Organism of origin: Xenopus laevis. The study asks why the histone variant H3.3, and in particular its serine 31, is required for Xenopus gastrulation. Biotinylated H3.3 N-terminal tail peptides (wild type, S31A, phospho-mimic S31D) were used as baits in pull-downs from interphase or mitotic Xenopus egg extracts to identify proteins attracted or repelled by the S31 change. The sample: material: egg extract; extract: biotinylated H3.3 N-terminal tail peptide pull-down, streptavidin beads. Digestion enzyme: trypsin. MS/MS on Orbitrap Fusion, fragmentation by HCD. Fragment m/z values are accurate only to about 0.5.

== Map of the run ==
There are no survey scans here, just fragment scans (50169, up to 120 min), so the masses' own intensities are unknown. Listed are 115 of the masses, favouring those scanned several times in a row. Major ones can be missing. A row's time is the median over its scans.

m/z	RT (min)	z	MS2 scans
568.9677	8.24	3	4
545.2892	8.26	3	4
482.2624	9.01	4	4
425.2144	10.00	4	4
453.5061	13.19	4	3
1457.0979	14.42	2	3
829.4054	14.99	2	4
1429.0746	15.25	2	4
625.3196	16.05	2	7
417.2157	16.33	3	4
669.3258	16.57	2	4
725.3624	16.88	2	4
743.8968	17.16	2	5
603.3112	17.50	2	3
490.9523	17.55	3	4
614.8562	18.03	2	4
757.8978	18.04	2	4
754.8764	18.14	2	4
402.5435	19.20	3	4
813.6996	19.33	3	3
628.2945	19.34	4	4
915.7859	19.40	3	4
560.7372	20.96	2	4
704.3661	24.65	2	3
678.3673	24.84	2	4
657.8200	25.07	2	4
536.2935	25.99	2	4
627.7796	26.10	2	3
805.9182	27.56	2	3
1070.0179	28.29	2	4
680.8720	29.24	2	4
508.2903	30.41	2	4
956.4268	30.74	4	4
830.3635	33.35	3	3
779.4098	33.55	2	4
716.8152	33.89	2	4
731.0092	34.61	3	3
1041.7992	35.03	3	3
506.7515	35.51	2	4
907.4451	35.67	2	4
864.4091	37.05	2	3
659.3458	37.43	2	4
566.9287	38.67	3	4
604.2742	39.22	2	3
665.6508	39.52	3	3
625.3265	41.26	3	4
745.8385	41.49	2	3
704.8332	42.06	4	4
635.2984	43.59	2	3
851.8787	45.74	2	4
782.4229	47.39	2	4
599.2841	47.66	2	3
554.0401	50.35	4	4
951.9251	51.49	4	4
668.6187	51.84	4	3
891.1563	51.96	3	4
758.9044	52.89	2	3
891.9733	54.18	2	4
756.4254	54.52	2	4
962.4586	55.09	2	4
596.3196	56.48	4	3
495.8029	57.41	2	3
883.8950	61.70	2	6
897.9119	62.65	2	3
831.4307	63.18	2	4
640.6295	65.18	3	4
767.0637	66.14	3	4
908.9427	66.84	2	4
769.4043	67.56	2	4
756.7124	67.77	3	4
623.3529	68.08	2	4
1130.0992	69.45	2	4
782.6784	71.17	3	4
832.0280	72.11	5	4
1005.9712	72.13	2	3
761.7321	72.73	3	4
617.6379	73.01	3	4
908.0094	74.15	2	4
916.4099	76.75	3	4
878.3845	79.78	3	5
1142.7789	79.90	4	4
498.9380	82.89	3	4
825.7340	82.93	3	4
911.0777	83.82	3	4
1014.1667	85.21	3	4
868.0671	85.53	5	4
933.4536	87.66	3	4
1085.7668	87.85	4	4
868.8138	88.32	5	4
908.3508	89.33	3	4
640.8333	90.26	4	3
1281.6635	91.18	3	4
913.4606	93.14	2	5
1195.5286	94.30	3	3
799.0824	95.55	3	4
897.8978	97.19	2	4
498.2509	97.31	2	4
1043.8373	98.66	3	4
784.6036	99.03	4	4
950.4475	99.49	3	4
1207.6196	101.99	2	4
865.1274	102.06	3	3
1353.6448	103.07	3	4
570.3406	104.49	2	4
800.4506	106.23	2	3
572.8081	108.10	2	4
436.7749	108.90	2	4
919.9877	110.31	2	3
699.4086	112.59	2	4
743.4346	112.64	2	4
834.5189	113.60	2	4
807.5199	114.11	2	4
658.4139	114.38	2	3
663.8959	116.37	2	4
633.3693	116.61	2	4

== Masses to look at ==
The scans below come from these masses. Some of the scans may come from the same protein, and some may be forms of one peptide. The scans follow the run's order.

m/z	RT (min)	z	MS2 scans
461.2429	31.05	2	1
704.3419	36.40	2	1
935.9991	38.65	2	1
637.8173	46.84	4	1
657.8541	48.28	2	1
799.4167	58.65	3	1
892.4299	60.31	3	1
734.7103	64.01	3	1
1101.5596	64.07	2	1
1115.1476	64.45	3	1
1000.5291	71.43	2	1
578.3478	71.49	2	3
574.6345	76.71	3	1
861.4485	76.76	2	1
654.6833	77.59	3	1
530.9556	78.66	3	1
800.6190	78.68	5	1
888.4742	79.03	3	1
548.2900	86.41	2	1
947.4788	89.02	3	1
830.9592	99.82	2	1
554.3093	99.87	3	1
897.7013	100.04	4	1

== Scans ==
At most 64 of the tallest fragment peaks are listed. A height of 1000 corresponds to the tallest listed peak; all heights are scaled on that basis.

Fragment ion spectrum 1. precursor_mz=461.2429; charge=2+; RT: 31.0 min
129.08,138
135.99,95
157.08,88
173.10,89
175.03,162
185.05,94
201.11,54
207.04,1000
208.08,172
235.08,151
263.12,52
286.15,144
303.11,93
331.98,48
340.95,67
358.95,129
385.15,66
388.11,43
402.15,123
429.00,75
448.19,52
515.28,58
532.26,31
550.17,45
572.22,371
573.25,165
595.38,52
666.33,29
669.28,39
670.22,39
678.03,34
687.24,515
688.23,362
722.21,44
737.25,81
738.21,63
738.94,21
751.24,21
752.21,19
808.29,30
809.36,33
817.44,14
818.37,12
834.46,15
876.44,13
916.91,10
Fragment ions: 157.08 y1-H2O, 175.03 y1, 207.04 a2, 235.08 b2, 286.15 y2-NH3, 303.11 y2, 331.98 b3-H2O, 385.15 y3-NH3, 402.15 y3, 515.28 y4, 572.22 y5, 573.25 y5 isotope, 669.28 y6-H2O, 670.22 y6-NH3, 687.24 y6
Best candidate: SFDGLVQR - very strong

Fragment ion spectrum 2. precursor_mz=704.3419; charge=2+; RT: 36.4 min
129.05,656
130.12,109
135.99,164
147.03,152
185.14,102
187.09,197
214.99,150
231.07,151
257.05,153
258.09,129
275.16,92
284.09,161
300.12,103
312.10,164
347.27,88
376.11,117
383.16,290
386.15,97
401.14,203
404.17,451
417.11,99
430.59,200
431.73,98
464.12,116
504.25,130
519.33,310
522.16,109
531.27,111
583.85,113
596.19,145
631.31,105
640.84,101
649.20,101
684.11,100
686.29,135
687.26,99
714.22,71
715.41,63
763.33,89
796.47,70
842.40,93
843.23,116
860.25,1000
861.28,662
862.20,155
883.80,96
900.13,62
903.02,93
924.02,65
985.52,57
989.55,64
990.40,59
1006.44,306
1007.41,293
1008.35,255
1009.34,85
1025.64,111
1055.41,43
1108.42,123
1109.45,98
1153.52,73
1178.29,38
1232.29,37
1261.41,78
Fragment ions: 129.05 y1-H2O, 147.03 y1, 187.09 b2, 300.12 b3, 383.16 b4-H2O, 401.14 b4, 430.59 y8^2+, 464.12 y4, 504.25 y9^2+, 649.20 y6, 763.33 y7, 860.25 y8, 861.28 y8 isotope, 989.55 y9-H2O, 1007.41 y9, 1108.42 y10, 1109.45 y10 isotope, 1261.41 b12
Best candidate: ADLTFPNANTSEK - very strong

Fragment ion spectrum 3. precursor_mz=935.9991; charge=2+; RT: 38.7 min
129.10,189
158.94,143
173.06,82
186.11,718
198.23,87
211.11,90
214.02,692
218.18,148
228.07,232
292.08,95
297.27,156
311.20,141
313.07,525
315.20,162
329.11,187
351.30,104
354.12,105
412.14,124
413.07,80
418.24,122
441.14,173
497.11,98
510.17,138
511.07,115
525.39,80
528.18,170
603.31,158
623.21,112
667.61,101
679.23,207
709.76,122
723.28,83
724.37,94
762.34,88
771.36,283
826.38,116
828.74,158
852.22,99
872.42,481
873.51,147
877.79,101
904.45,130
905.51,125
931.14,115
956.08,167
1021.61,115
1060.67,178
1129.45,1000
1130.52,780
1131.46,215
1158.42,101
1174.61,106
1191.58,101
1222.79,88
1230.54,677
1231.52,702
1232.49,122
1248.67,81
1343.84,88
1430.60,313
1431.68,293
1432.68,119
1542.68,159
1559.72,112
Fragment ions: 129.10 y1-H2O, 186.11 a2, 214.02 b2, 218.18 y2, 313.07 b3, 418.24 y4, 441.14 b4, 510.17 b5-H2O, 528.18 b5, 623.21 b6-H2O, 724.37 b7-H2O, 904.45 y8, 1129.45 y10, 1130.52 y10 isotope, 1230.54 y11, 1430.60 y13, 1431.68 y13 isotope
Best candidate: NVVQSITPQQQTESIAK - very strong

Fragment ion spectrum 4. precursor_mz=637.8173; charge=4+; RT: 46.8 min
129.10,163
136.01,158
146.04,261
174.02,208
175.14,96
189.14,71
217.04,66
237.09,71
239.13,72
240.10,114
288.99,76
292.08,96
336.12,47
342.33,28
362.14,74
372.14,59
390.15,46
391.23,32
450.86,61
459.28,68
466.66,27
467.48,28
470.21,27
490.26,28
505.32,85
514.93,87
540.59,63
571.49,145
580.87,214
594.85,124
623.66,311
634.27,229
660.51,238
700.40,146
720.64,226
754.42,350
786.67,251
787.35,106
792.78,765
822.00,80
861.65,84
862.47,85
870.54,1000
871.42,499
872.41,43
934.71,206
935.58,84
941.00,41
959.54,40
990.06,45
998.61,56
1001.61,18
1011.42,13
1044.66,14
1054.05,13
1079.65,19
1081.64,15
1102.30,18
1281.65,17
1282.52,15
Fragment ions: 136.01 imm(Y), 146.04 a1, 174.02 b1, 342.33 y3-H2O, 362.14 a3, 372.14 b3-H2O, 390.15 b3, 450.86 y8^2+, 459.28 y4, 505.32 y13^3+, 514.93 y9^2+, 571.49 y10^2+, 580.87 y15^3+, 623.66 y16^3+, 720.64 y18^3+, 754.42 y19^3+ or b19^3+, 792.78 y20^3+, 822.00 y14^2+, 861.65 y15-H2O^2+, 870.54 y15^2+, 934.71 y16^2+, 998.61 y17^2+
Best candidate: (ac)-MDTYQKPEDKELQGLRDVANR - very strong

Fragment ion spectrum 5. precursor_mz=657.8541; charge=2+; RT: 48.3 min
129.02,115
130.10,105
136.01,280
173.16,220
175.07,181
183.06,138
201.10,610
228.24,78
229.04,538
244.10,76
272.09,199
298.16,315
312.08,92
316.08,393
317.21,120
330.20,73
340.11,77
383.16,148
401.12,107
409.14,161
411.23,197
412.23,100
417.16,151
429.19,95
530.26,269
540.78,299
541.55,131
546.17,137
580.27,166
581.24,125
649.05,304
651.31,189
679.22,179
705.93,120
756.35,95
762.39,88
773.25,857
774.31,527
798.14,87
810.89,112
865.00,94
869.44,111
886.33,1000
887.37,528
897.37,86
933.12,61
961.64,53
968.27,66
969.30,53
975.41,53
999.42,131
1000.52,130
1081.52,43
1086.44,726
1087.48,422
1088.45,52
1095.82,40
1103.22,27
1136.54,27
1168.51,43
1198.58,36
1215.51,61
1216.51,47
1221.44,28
Fragment ions: 175.07 y1, 201.10 a2, 229.04 b2, 272.09 y2-NH3, 298.16 b3-H2O, 316.08 b3, 330.20 y5^2+, 401.12 a4, 411.23 b4-H2O, 417.16 y3, 429.19 b4, 530.26 y4, 649.05 precursor-H2O^2+, 756.35 y6-NH3, 773.25 y6, 774.31 y6 isotope, 869.44 y7-NH3, 886.33 y7, 887.37 y7 isotope, 999.42 y8, 1086.44 y9, 1087.48 y9 isotope, 1198.58 y10-NH3, 1215.51 y10, 1216.51 y10 isotope
Best candidate: VESIINEIQNR - very strong

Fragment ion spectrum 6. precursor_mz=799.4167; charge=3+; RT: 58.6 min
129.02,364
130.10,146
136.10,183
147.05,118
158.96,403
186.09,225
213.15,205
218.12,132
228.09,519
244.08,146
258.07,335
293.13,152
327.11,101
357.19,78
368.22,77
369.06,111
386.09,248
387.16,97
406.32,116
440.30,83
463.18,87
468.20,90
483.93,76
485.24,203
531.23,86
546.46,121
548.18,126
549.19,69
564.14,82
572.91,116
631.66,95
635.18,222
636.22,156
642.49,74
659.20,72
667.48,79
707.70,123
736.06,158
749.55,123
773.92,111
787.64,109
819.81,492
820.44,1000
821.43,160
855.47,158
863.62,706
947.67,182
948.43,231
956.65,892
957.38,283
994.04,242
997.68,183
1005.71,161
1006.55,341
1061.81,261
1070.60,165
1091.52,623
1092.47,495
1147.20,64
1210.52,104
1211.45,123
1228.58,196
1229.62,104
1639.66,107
Fragment ions: 129.02 y1-H2O, 147.05 y1, 218.12 y2, 258.07 b3, 368.22 b4-H2O, 369.06 b4-NH3, 386.09 b4, 463.18 y5, 468.20 b5-NH3, 485.24 b5, 546.46 y11^2+, 564.14 y6, 635.18 y7, 736.06 y14^2+, 819.81 y16^2+, 855.47 b8, 863.62 y17^2+, 956.65 y18^2+, 1091.52 y11, 1092.47 y11 isotope, 1228.58 y12, 1229.62 y12 isotope
Best candidate: SAVQVWSPANQHPVFLATGTSAK - very strong

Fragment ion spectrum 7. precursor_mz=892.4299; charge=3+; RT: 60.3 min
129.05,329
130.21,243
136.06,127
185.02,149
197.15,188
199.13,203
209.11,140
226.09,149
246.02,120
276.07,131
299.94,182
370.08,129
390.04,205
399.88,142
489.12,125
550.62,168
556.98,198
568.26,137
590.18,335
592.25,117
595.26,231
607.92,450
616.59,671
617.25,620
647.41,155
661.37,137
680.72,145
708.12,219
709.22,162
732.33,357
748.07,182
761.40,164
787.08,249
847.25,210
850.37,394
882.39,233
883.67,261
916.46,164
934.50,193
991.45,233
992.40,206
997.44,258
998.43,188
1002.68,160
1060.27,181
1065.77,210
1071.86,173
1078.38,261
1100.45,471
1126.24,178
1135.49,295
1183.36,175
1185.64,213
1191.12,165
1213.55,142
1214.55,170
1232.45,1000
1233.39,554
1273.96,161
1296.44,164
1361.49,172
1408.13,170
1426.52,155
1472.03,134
Fragment ions: 185.02 b2, 390.04 y3 or b8^2+, 550.62 b11^2+, 568.26 y12^2+, 590.18 y5, 595.26 b6, 616.59 y13^2+, 661.37 y6, 732.33 y7, 761.40 b8-H2O, 847.25 y8, 850.37 b9, 916.46 y9-H2O, 934.50 y9, 991.45 y10, 997.44 b10, 998.43 b10 isotope, 1078.38 y11, 1100.45 b11, 1135.49 y12, 1213.55 b12, 1214.55 y13-H2O, 1232.45 y13, 1233.39 y13 isotope, 1361.49 y14
Best candidate: LASGEHIAAFCLTEPGSGSDAASIQSR - very strong

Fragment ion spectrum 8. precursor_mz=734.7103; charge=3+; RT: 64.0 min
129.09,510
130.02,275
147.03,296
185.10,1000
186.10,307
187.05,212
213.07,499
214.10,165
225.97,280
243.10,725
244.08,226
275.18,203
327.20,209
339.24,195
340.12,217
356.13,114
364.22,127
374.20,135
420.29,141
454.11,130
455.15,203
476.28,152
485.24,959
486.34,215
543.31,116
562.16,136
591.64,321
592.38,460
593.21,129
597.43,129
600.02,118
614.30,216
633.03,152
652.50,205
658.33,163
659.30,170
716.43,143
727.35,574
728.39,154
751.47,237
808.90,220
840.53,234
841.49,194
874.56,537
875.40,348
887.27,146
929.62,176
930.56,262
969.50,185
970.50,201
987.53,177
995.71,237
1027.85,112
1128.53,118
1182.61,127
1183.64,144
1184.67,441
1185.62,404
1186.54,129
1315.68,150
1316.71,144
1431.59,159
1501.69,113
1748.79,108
Fragment ions: 129.09 y1-H2O, 147.03 y1, 185.10 a2, 213.07 b2, 243.10 y4^2+, 275.18 y2, 327.20 b3, 364.22 y6^2+, 455.15 b4, 485.24 y4, 486.34 y4 isotope, 614.30 y5, 658.33 y12^2+, 727.35 y6, 728.39 y6 isotope, 751.47 y14^2+, 808.90 y15^2+, 840.53 y7, 874.56 y16^2+, 887.27 b8, 929.62 y17-H2O^2+, 969.50 y8, 995.71 y18^2+, 1184.67 y11, 1185.62 y11 isotope, 1315.68 y12, 1316.71 y12 isotope, 1501.69 y14
Best candidate: LVNQMDADMGGTEILEPLKK - very strong

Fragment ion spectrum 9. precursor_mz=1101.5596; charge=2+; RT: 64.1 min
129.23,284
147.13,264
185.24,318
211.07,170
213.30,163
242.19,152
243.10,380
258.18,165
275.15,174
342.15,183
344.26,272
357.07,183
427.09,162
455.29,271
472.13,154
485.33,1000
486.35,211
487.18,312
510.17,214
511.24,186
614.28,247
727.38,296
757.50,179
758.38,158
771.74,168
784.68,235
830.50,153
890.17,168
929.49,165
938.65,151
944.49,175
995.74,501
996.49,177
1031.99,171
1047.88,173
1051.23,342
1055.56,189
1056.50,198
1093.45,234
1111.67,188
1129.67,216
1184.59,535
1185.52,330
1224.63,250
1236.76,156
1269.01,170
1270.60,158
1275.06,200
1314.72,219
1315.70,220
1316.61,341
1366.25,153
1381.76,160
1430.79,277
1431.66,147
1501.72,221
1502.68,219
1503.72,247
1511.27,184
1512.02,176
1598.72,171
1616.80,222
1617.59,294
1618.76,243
Same neutral mass as scan 8, at another charge and at about the same time. Shared peaks include scan 8's y2, y4, y5, y6, y11, y12, y14 and y18^2+.
Fragment ions: 147.13 y1, 185.24 a2, 258.18 y2-NH3, 275.15 y2, 455.29 b4, 485.33 y4, 486.35 y4 isotope, 614.28 y5, 727.38 y6, 938.65 y17^2+, 995.74 y18^2+, 1184.59 y11, 1185.52 y11 isotope, 1315.70 y12, 1430.79 y13, 1431.66 y13 isotope, 1501.72 y14, 1502.68 y14 isotope, 1616.80 y15
Best candidate: LVNQMDADMGGTEILEPLKK - very strong

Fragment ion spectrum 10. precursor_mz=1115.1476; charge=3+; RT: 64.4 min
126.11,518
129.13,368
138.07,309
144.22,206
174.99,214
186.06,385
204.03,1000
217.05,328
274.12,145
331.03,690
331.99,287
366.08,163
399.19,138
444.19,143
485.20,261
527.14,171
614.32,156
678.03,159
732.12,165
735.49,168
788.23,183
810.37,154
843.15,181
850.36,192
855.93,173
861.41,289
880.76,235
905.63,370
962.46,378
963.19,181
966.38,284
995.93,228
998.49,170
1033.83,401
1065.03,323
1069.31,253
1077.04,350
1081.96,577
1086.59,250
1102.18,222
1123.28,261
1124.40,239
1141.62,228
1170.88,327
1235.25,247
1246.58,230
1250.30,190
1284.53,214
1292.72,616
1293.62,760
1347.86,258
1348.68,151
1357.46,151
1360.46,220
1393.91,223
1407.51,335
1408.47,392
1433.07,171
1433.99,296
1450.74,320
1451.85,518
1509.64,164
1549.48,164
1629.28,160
Fragment ions: 174.99 y1, 217.05 b2, 331.03 b3, 444.19 b4, 614.32 b6-H2O, 732.12 y7, 861.41 y8, 962.46 y17^2+, 998.49 y9, 1069.31 y10, 1170.88 y21^2+, 1235.25 y22^2+, 1292.72 y23^2+, 1360.46 y12, 1407.51 y25^2+, 1450.74 y26^2+, 1549.48 b28^2+
Best candidate: TDNLSTQDEGMEVDAETFQYAHEASEQAAR - very strong

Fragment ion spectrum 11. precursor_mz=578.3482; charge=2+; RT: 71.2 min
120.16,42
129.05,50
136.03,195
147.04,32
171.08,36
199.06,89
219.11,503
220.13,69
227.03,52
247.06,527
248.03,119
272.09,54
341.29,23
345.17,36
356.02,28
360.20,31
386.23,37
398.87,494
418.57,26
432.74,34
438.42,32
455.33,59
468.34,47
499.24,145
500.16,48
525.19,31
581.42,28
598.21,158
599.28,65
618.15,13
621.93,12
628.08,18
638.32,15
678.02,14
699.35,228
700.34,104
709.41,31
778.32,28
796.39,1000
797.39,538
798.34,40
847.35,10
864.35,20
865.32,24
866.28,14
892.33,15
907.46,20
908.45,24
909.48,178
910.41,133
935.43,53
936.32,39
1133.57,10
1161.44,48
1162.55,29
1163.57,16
Fragment ions: 219.11 a2, 247.06 b2, 272.09 y2, 360.20 b3, 386.23 y3, 398.87 y7^2+, 455.33 y8^2+, 499.24 y4, 500.16 y4 isotope, 598.21 y5, 599.28 y5 isotope, 699.35 y6, 700.34 y6 isotope, 778.32 y7-H2O, 796.39 y7, 797.39 y7 isotope, 909.48 y8, 910.41 y8 isotope
Best candidate: FVLPTVLNPR - very strong

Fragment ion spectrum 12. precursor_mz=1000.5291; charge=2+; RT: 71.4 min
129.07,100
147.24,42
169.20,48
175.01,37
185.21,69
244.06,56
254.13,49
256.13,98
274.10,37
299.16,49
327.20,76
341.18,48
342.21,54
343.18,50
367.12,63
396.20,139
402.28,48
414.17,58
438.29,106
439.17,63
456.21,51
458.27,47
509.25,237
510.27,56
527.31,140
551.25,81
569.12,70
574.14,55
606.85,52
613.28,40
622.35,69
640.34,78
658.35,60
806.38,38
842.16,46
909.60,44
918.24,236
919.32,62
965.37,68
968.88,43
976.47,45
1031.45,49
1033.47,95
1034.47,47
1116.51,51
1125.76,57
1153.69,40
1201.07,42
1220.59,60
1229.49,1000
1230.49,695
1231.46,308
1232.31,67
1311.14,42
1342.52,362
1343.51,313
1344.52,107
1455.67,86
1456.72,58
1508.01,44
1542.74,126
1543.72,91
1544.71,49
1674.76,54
Fragment ions: 175.01 y1, 185.21 b2, 256.13 b3, 299.16 a4, 327.20 b4, 402.28 y3, 456.21 y4-NH3, 458.27 b5, 527.31 b6-H2O, 574.14 y5, 640.34 b7-H2O, 658.35 b7, 918.24 y8, 919.32 y8 isotope, 1033.47 y9, 1034.47 y9 isotope, 1229.49 y11, 1230.49 y11 isotope, 1342.52 y12, 1343.51 y12 isotope, 1455.67 y13, 1456.72 y13 isotope, 1542.74 y14, 1543.72 y14 isotope
Best candidate: LAAAMSILPVDSQETAVQR - very strong

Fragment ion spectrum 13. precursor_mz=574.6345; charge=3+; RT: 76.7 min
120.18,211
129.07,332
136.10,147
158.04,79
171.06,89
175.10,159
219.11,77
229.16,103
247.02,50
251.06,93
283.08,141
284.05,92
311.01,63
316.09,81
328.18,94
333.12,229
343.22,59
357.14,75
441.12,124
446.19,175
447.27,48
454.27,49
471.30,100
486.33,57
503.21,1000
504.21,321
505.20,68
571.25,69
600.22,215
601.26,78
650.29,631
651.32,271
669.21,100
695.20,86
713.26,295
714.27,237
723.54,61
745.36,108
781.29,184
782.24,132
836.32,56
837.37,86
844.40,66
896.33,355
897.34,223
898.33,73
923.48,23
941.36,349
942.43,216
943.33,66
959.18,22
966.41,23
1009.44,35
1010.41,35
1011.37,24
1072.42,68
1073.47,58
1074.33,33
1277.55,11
Fragment ions: 120.18 imm(F), 158.04 y1-NH3, 175.10 y1, 316.09 y3-NH3, 333.12 y3, 357.14 b7^2+, 446.19 y4, 447.27 y4 isotope, 471.30 b9^2+ or b5, 503.21 y5, 504.21 y5 isotope, 600.22 b6, 650.29 y6, 651.32 y6 isotope, 695.20 b13^2+ or b7-H2O, 713.26 b7, 781.29 y7, 896.33 y8, 897.34 y8 isotope, 923.48 b9-H2O, 941.36 b9, 942.43 b9 isotope, 1009.44 y9, 1072.42 b10, 1073.47 b10 isotope
Best candidate: SGKPTELLDMFGISAR - very strong

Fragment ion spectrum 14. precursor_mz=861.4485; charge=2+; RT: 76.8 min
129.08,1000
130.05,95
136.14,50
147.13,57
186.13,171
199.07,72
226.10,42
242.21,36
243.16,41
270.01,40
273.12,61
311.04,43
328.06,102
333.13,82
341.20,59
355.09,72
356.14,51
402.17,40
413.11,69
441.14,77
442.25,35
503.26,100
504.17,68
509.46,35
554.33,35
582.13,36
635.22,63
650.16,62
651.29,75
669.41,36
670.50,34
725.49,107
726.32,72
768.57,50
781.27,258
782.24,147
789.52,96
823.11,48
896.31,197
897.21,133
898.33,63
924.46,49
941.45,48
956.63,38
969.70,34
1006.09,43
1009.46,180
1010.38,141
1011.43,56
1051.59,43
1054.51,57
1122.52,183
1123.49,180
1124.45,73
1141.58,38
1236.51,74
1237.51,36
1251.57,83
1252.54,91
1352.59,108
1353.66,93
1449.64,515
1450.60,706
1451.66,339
Same neutral mass as scan 13, in a different charge state and at about the same time. The peaks in common include that scan's b9, y3, y5, y6, y7, y8 and y9.
Fragment ions: 273.12 b3, 333.13 y3, 503.26 y5, 582.13 b6-H2O, 650.16 y6, 725.49 y13^2+, 781.27 y7, 782.24 y7 isotope, 789.52 y14^2+, 896.31 y8, 897.21 y8 isotope, 924.46 b9-NH3, 941.45 b9, 1009.46 y9, 1010.38 y9 isotope, 1054.51 b10-H2O, 1122.52 y10, 1251.57 y11, 1352.59 y12, 1353.66 y12 isotope, 1449.64 y13
Best candidate: SGKPTELLDMFGISAR - very strong

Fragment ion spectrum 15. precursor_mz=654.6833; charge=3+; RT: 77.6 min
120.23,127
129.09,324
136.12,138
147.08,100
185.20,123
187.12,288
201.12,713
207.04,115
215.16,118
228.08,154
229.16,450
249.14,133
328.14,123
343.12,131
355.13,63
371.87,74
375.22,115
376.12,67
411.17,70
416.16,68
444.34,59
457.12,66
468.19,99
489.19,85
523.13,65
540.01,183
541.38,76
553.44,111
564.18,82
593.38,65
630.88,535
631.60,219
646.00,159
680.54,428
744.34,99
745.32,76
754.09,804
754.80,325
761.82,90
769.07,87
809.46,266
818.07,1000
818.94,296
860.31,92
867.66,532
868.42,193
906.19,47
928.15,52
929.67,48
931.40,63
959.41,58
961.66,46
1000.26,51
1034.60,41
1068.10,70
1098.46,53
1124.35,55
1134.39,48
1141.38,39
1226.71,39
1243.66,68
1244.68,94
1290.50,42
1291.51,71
Fragment ions: 120.23 imm(F), 201.12 a2, 229.16 b2, 328.14 b3, 343.12 y3, 457.12 y4, 630.88 y10^2+, 680.54 y11^2+, 744.34 b12-H2O^2+, 754.09 y12^2+, 818.07 y13^2+, 860.31 y7, 867.66 y14^2+, 1243.66 y10-NH3
Best candidate: DIVQFVPFRQFQNAPR - very strong

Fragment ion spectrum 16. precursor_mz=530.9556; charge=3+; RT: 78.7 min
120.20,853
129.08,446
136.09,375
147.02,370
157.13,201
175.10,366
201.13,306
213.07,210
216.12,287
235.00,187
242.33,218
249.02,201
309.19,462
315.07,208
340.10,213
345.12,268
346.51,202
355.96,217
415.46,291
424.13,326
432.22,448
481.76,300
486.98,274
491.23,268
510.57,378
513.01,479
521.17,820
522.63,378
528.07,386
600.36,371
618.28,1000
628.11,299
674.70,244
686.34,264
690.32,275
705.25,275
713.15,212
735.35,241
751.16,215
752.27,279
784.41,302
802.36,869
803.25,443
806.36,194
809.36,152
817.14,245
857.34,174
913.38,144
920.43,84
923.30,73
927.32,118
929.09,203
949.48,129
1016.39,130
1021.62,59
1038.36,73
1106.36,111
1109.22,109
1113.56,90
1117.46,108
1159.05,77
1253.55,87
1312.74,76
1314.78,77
Fragment ions: 120.20 imm(F), 129.08 y1-H2O, 136.09 imm(Y), 147.02 y1, 201.13 b2, 424.13 y3, 510.57 y9^2+, 521.17 y4, 618.28 y5, 705.25 y6, 802.36 y7, 803.25 y7 isotope, 949.48 y8
Best candidate: ISISGIAFPSPPNYK - very strong

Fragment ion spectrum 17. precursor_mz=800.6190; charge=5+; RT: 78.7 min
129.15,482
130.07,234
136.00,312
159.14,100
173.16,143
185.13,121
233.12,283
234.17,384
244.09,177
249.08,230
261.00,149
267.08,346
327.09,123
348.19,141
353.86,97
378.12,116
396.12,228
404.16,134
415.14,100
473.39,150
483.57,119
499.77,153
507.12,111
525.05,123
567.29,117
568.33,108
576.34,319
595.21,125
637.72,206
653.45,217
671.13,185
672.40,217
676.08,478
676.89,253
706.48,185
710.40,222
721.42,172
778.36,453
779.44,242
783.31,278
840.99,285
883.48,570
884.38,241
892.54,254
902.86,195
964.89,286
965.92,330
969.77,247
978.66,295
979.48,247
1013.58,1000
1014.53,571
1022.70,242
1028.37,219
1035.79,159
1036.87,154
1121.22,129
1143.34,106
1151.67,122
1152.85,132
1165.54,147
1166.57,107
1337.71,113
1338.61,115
Fragment ions: 129.15 y1-H2O, 136.00 imm(Y), 234.17 y2, 249.08 b2-H2O, 267.08 b2, 378.12 b3-H2O, 396.12 b3, 404.16 y4, 507.12 b4-H2O, 525.05 b4, 567.29 y5, 676.08 y18^3+, 883.48 b8, 884.38 b8 isotope, 978.66 b18-H2O^2+, 1013.58 y18^2+, 1028.37 y9, 1165.54 y10, 1166.57 y10 isotope, 1337.71 y12, 1338.61 y12 isotope
Best candidate: EHEESVTATVPRLPADKIPYSLDLTAHFQSVYGISK - strong

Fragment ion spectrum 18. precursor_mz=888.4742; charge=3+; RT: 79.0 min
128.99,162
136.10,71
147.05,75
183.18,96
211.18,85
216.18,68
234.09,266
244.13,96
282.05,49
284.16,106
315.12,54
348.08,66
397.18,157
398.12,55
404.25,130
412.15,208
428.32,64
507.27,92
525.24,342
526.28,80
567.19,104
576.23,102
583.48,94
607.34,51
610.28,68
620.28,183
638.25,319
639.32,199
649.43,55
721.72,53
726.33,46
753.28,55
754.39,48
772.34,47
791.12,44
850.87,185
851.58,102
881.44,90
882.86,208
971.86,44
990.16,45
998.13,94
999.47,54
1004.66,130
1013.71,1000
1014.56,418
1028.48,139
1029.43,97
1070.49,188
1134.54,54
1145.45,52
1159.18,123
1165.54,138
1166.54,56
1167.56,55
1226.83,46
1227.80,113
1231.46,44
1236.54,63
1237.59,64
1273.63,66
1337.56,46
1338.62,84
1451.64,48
Compared with scan 17, the neutral mass is about 1335.66 Da lighter. The peaks in common include that scan's y2, y4, y5, y9, y10, y12 and y18^2+.
Fragment ions: 128.99 y1-H2O, 136.10 imm(Y), 147.05 y1, 183.18 a2, 211.18 b2, 216.18 y2-H2O, 234.09 y2, 282.05 b3, 284.16 y5^2+, 397.18 b4, 398.12 b4 isotope, 404.25 y4, 507.27 b5-H2O, 525.24 b5, 526.28 b5 isotope, 567.19 y5, 583.48 y10^2+ or y16-H2O^3+, 607.34 b11^2+, 620.28 b6-H2O, 638.25 b6, 726.33 y13^2+, 753.28 y7, 850.87 y23^3+, 881.44 y8, 999.47 b18^2+, 1004.66 y18-H2O^2+, 1013.71 y18^2+, 1028.48 y9, 1029.43 y9 isotope, 1070.49 y19^2+ or a10, 1134.54 y20^2+, 1159.18 b21^2+, 1165.54 y10, 1166.54 y10 isotope, 1236.54 y11, 1337.56 y12
Best candidate: LPADKIPYSLDLTAHFQSVYGISK - very strong

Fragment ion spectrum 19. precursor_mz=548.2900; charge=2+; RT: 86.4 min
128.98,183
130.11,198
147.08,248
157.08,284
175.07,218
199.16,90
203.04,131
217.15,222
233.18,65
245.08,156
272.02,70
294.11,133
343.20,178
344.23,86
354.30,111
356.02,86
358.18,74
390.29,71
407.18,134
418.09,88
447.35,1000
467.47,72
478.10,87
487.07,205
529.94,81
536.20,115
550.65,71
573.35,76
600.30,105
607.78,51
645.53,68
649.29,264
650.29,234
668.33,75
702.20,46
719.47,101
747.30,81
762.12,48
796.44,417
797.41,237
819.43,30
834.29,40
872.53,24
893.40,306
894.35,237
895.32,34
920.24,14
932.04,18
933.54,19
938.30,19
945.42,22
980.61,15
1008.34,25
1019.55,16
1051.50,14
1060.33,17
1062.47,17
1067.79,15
Fragment ions: 128.98 y1-H2O, 130.11 y1-NH3, 147.08 y1, 175.07 a2, 203.04 b2, 272.02 a3, 294.11 y2, 407.18 y3, 447.35 y7^2+, 536.20 y4, 649.29 y5, 796.44 y6, 797.41 y6 isotope, 893.40 y7, 1008.34 y8
Best candidate: SDPFLELFK - very strong

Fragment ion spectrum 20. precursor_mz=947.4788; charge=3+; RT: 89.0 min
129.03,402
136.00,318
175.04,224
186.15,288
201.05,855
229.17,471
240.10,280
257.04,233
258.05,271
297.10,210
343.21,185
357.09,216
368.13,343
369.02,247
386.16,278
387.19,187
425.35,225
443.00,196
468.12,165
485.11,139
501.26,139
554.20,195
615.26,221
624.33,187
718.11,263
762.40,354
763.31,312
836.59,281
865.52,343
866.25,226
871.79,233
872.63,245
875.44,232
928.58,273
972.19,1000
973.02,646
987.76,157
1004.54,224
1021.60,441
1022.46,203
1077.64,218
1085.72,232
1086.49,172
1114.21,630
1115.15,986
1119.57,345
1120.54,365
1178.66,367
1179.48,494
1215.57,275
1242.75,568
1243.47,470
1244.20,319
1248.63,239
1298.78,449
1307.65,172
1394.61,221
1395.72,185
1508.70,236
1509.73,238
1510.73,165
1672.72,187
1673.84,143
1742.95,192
Fragment ions: 136.00 imm(Y), 175.04 y1, 201.05 a2, 229.17 b2, 357.09 b3, 386.16 a4, 468.12 b5-NH3, 485.11 b5, 501.26 y4, 615.26 y5, 624.33 y10^2+, 762.40 y6, 836.59 y13^2+, 871.79 y14^2+ or y23^3+, 875.44 y7, 928.58 y15^2+, 972.19 y16^2+, 1004.54 y8, 1021.60 y17^2+, 1085.72 y18^2+, 1114.21 y19^2+, 1119.57 y9, 1178.66 y20^2+, 1242.75 y22^2+, 1394.61 y11, 1395.72 y11 isotope, 1508.70 y12, 1509.73 y12 isotope, 1742.95 y14
Best candidate: VEQGAEGQVSLAYNFKDEIFNNVLR - very strong

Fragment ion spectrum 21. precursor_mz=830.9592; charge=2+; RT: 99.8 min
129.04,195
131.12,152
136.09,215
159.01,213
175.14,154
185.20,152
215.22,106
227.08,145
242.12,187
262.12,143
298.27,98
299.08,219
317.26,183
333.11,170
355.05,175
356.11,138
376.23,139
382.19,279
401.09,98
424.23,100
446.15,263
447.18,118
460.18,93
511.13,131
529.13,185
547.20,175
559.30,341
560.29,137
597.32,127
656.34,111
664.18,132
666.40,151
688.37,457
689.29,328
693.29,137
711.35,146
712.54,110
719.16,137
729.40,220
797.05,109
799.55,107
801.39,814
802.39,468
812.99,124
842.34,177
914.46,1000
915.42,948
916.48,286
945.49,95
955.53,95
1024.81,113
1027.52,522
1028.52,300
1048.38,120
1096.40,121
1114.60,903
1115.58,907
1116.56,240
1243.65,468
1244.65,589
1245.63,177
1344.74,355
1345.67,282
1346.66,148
Fragment ions: 131.12 a2, 159.01 b2, 175.14 y1, 262.12 y2, 299.08 b4-H2O, 333.11 y3, 446.15 y4, 529.13 b6-H2O, 547.20 b6, 559.30 y5, 560.29 y5 isotope, 688.37 y6, 801.39 y7, 802.39 y7 isotope, 842.34 b9-H2O, 914.46 y8, 945.49 a10, 955.53 b10-H2O, 1027.52 y9, 1028.52 y9 isotope, 1114.60 y10, 1243.65 y11, 1344.74 y12, 1345.67 y12 isotope
Best candidate: GTGTTESILIEILASR - very strong

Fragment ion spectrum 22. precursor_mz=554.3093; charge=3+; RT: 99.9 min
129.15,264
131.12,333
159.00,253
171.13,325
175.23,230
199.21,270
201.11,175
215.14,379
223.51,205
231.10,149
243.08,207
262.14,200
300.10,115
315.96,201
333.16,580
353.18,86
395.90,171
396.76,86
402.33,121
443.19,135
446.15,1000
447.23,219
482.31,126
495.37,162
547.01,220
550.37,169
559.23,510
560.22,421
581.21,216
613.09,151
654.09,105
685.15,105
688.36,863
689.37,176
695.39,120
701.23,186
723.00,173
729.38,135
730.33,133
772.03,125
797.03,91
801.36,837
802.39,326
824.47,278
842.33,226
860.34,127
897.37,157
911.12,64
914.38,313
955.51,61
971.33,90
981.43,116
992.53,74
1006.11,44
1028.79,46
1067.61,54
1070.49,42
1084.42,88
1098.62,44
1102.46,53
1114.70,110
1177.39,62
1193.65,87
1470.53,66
Same neutral mass as scan 21, at another charge and at about the same time. The peaks in common include that scan's y2, y3, y4, y5, y6, y7, y8 and y10.
Fragment ions: 131.12 a2, 159.00 b2, 175.23 y1, 223.51 y4^2+, 262.14 y2, 333.16 y3, 446.15 y4, 447.23 y4 isotope, 547.01 b6, 559.23 y5, 688.36 y6, 689.37 y6 isotope, 801.36 y7, 842.33 b9-H2O, 860.34 b9, 914.38 y8, 955.51 b10-H2O, 1084.42 b11-H2O, 1102.46 b11, 1114.70 y10
Best candidate: GTGTTESILIEILASR - very strong

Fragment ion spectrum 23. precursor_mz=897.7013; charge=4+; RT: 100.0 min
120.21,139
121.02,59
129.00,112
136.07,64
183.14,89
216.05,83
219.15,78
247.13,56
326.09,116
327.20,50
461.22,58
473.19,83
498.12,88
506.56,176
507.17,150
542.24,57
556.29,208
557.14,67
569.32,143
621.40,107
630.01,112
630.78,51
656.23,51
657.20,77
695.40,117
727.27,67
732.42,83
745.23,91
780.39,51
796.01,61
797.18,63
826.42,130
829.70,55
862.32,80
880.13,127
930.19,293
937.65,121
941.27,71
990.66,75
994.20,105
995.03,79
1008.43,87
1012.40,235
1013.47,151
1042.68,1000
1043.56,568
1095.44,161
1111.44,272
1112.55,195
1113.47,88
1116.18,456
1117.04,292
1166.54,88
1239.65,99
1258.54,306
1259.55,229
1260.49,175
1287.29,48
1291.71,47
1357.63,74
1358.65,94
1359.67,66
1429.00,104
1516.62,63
Fragment ions: 129.00 y1-H2O, 136.07 imm(Y), 216.05 b2, 461.22 y4, 506.56 b9^2+, 542.24 y5-H2O, 556.29 b10^2+, 630.01 b11^2+ or y11^2+, 695.40 y19^3+, 732.42 y7, 826.42 y22^3+, 880.13 y16^2+, 937.65 y17^2+, 941.27 b8, 994.20 y18^2+, 1008.43 y9, 1012.40 b9, 1013.47 b9 isotope, 1042.68 y19^2+, 1095.44 y10, 1111.44 b10, 1112.55 b10 isotope, 1116.18 y20^2+ or b20^2+, 1258.54 y11 or b11, 1429.00 b25^2+
Best candidate: NTEEKPIEAVFVFPLDQDSAVYSFEATVEGKK - very strong

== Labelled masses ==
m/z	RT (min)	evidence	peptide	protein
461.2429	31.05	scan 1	SFDGLVQR	Protein transport protein Sec31A (A0A974CBZ2)
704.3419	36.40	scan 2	ADLTFPNANTSEK	PAN2
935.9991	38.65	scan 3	NVVQSITPQQQTESIAK	atp5pb.L
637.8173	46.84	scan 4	(ac)-MDTYQKPEDKELQGLRDVANR	tktl2.L
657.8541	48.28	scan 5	VESIINEIQNR	tktl2.L
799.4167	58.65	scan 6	SAVQVWSPANQHPVFLATGTSAK	Protein transport protein Sec31A (A0A974CBZ2)
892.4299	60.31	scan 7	LASGEHIAAFCLTEPGSGSDAASIQSR	acad9.S
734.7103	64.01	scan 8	LVNQMDADMGGTEILEPLKK	vwa5a.2.L
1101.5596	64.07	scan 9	LVNQMDADMGGTEILEPLKK	vwa5a.2.L
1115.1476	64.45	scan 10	TDNLSTQDEGMEVDAETFQYAHEASEQAAR	aqr.L
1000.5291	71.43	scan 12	LAAAMSILPVDSQETAVQR	Protein transport protein Sec31A (A0A974CBZ2)
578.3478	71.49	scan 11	FVLPTVLNPR	vwa5a.2.L
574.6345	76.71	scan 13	SGKPTELLDMFGISAR	tktl2.L
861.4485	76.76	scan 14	SGKPTELLDMFGISAR	tktl2.L
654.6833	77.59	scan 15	DIVQFVPFRQFQNAPR	cpne1.L
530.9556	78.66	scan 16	ISISGIAFPSPPNYK	tktl2.L
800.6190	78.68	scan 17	EHEESVTATVPRLPADKIPYSLDLTAHFQSVYGISK	vwa5a.2.L
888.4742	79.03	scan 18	LPADKIPYSLDLTAHFQSVYGISK	vwa5a.2.L
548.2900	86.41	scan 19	SDPFLELFK	a variant or close relative of cpne1.L
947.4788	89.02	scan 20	VEQGAEGQVSLAYNFKDEIFNNVLR	vwa5a.2.L
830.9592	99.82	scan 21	GTGTTESILIEILASR	anxa3.L
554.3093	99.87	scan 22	GTGTTESILIEILASR	anxa3.L
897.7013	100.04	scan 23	NTEEKPIEAVFVFPLDQDSAVYSFEATVEGKK	vwa5a.2.L

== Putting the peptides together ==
- Scans 1, 6 and 12: 3 peptides of Protein transport protein Sec31A (XELAEV_18037117mg, A0A974CBZ2). These scans cover residues 9-31, 762-780 and 1115-1122 of its 1213 residues.
- Scans 4, 5, 13, 14 and 16: 4 peptides of transketolase (tktl2.L, Q9I8J7). These scans cover residues 1-21, 270-280, 299-313 and 598-613 of its 625 residues.
- Scans 8, 9, 11, 17, 18, 20 and 23: 6 peptides of MGC83495 protein (vwa5a.2.L, Q6IND5). These scans cover residues 42-73, 144-153, 158-193, 355-374 and 506-530 of its 861 residues.
- Scans 15 and 19: 2 peptides of Copine-3 (cpne1.L, A0A8J0TRS1) or of its close relatives.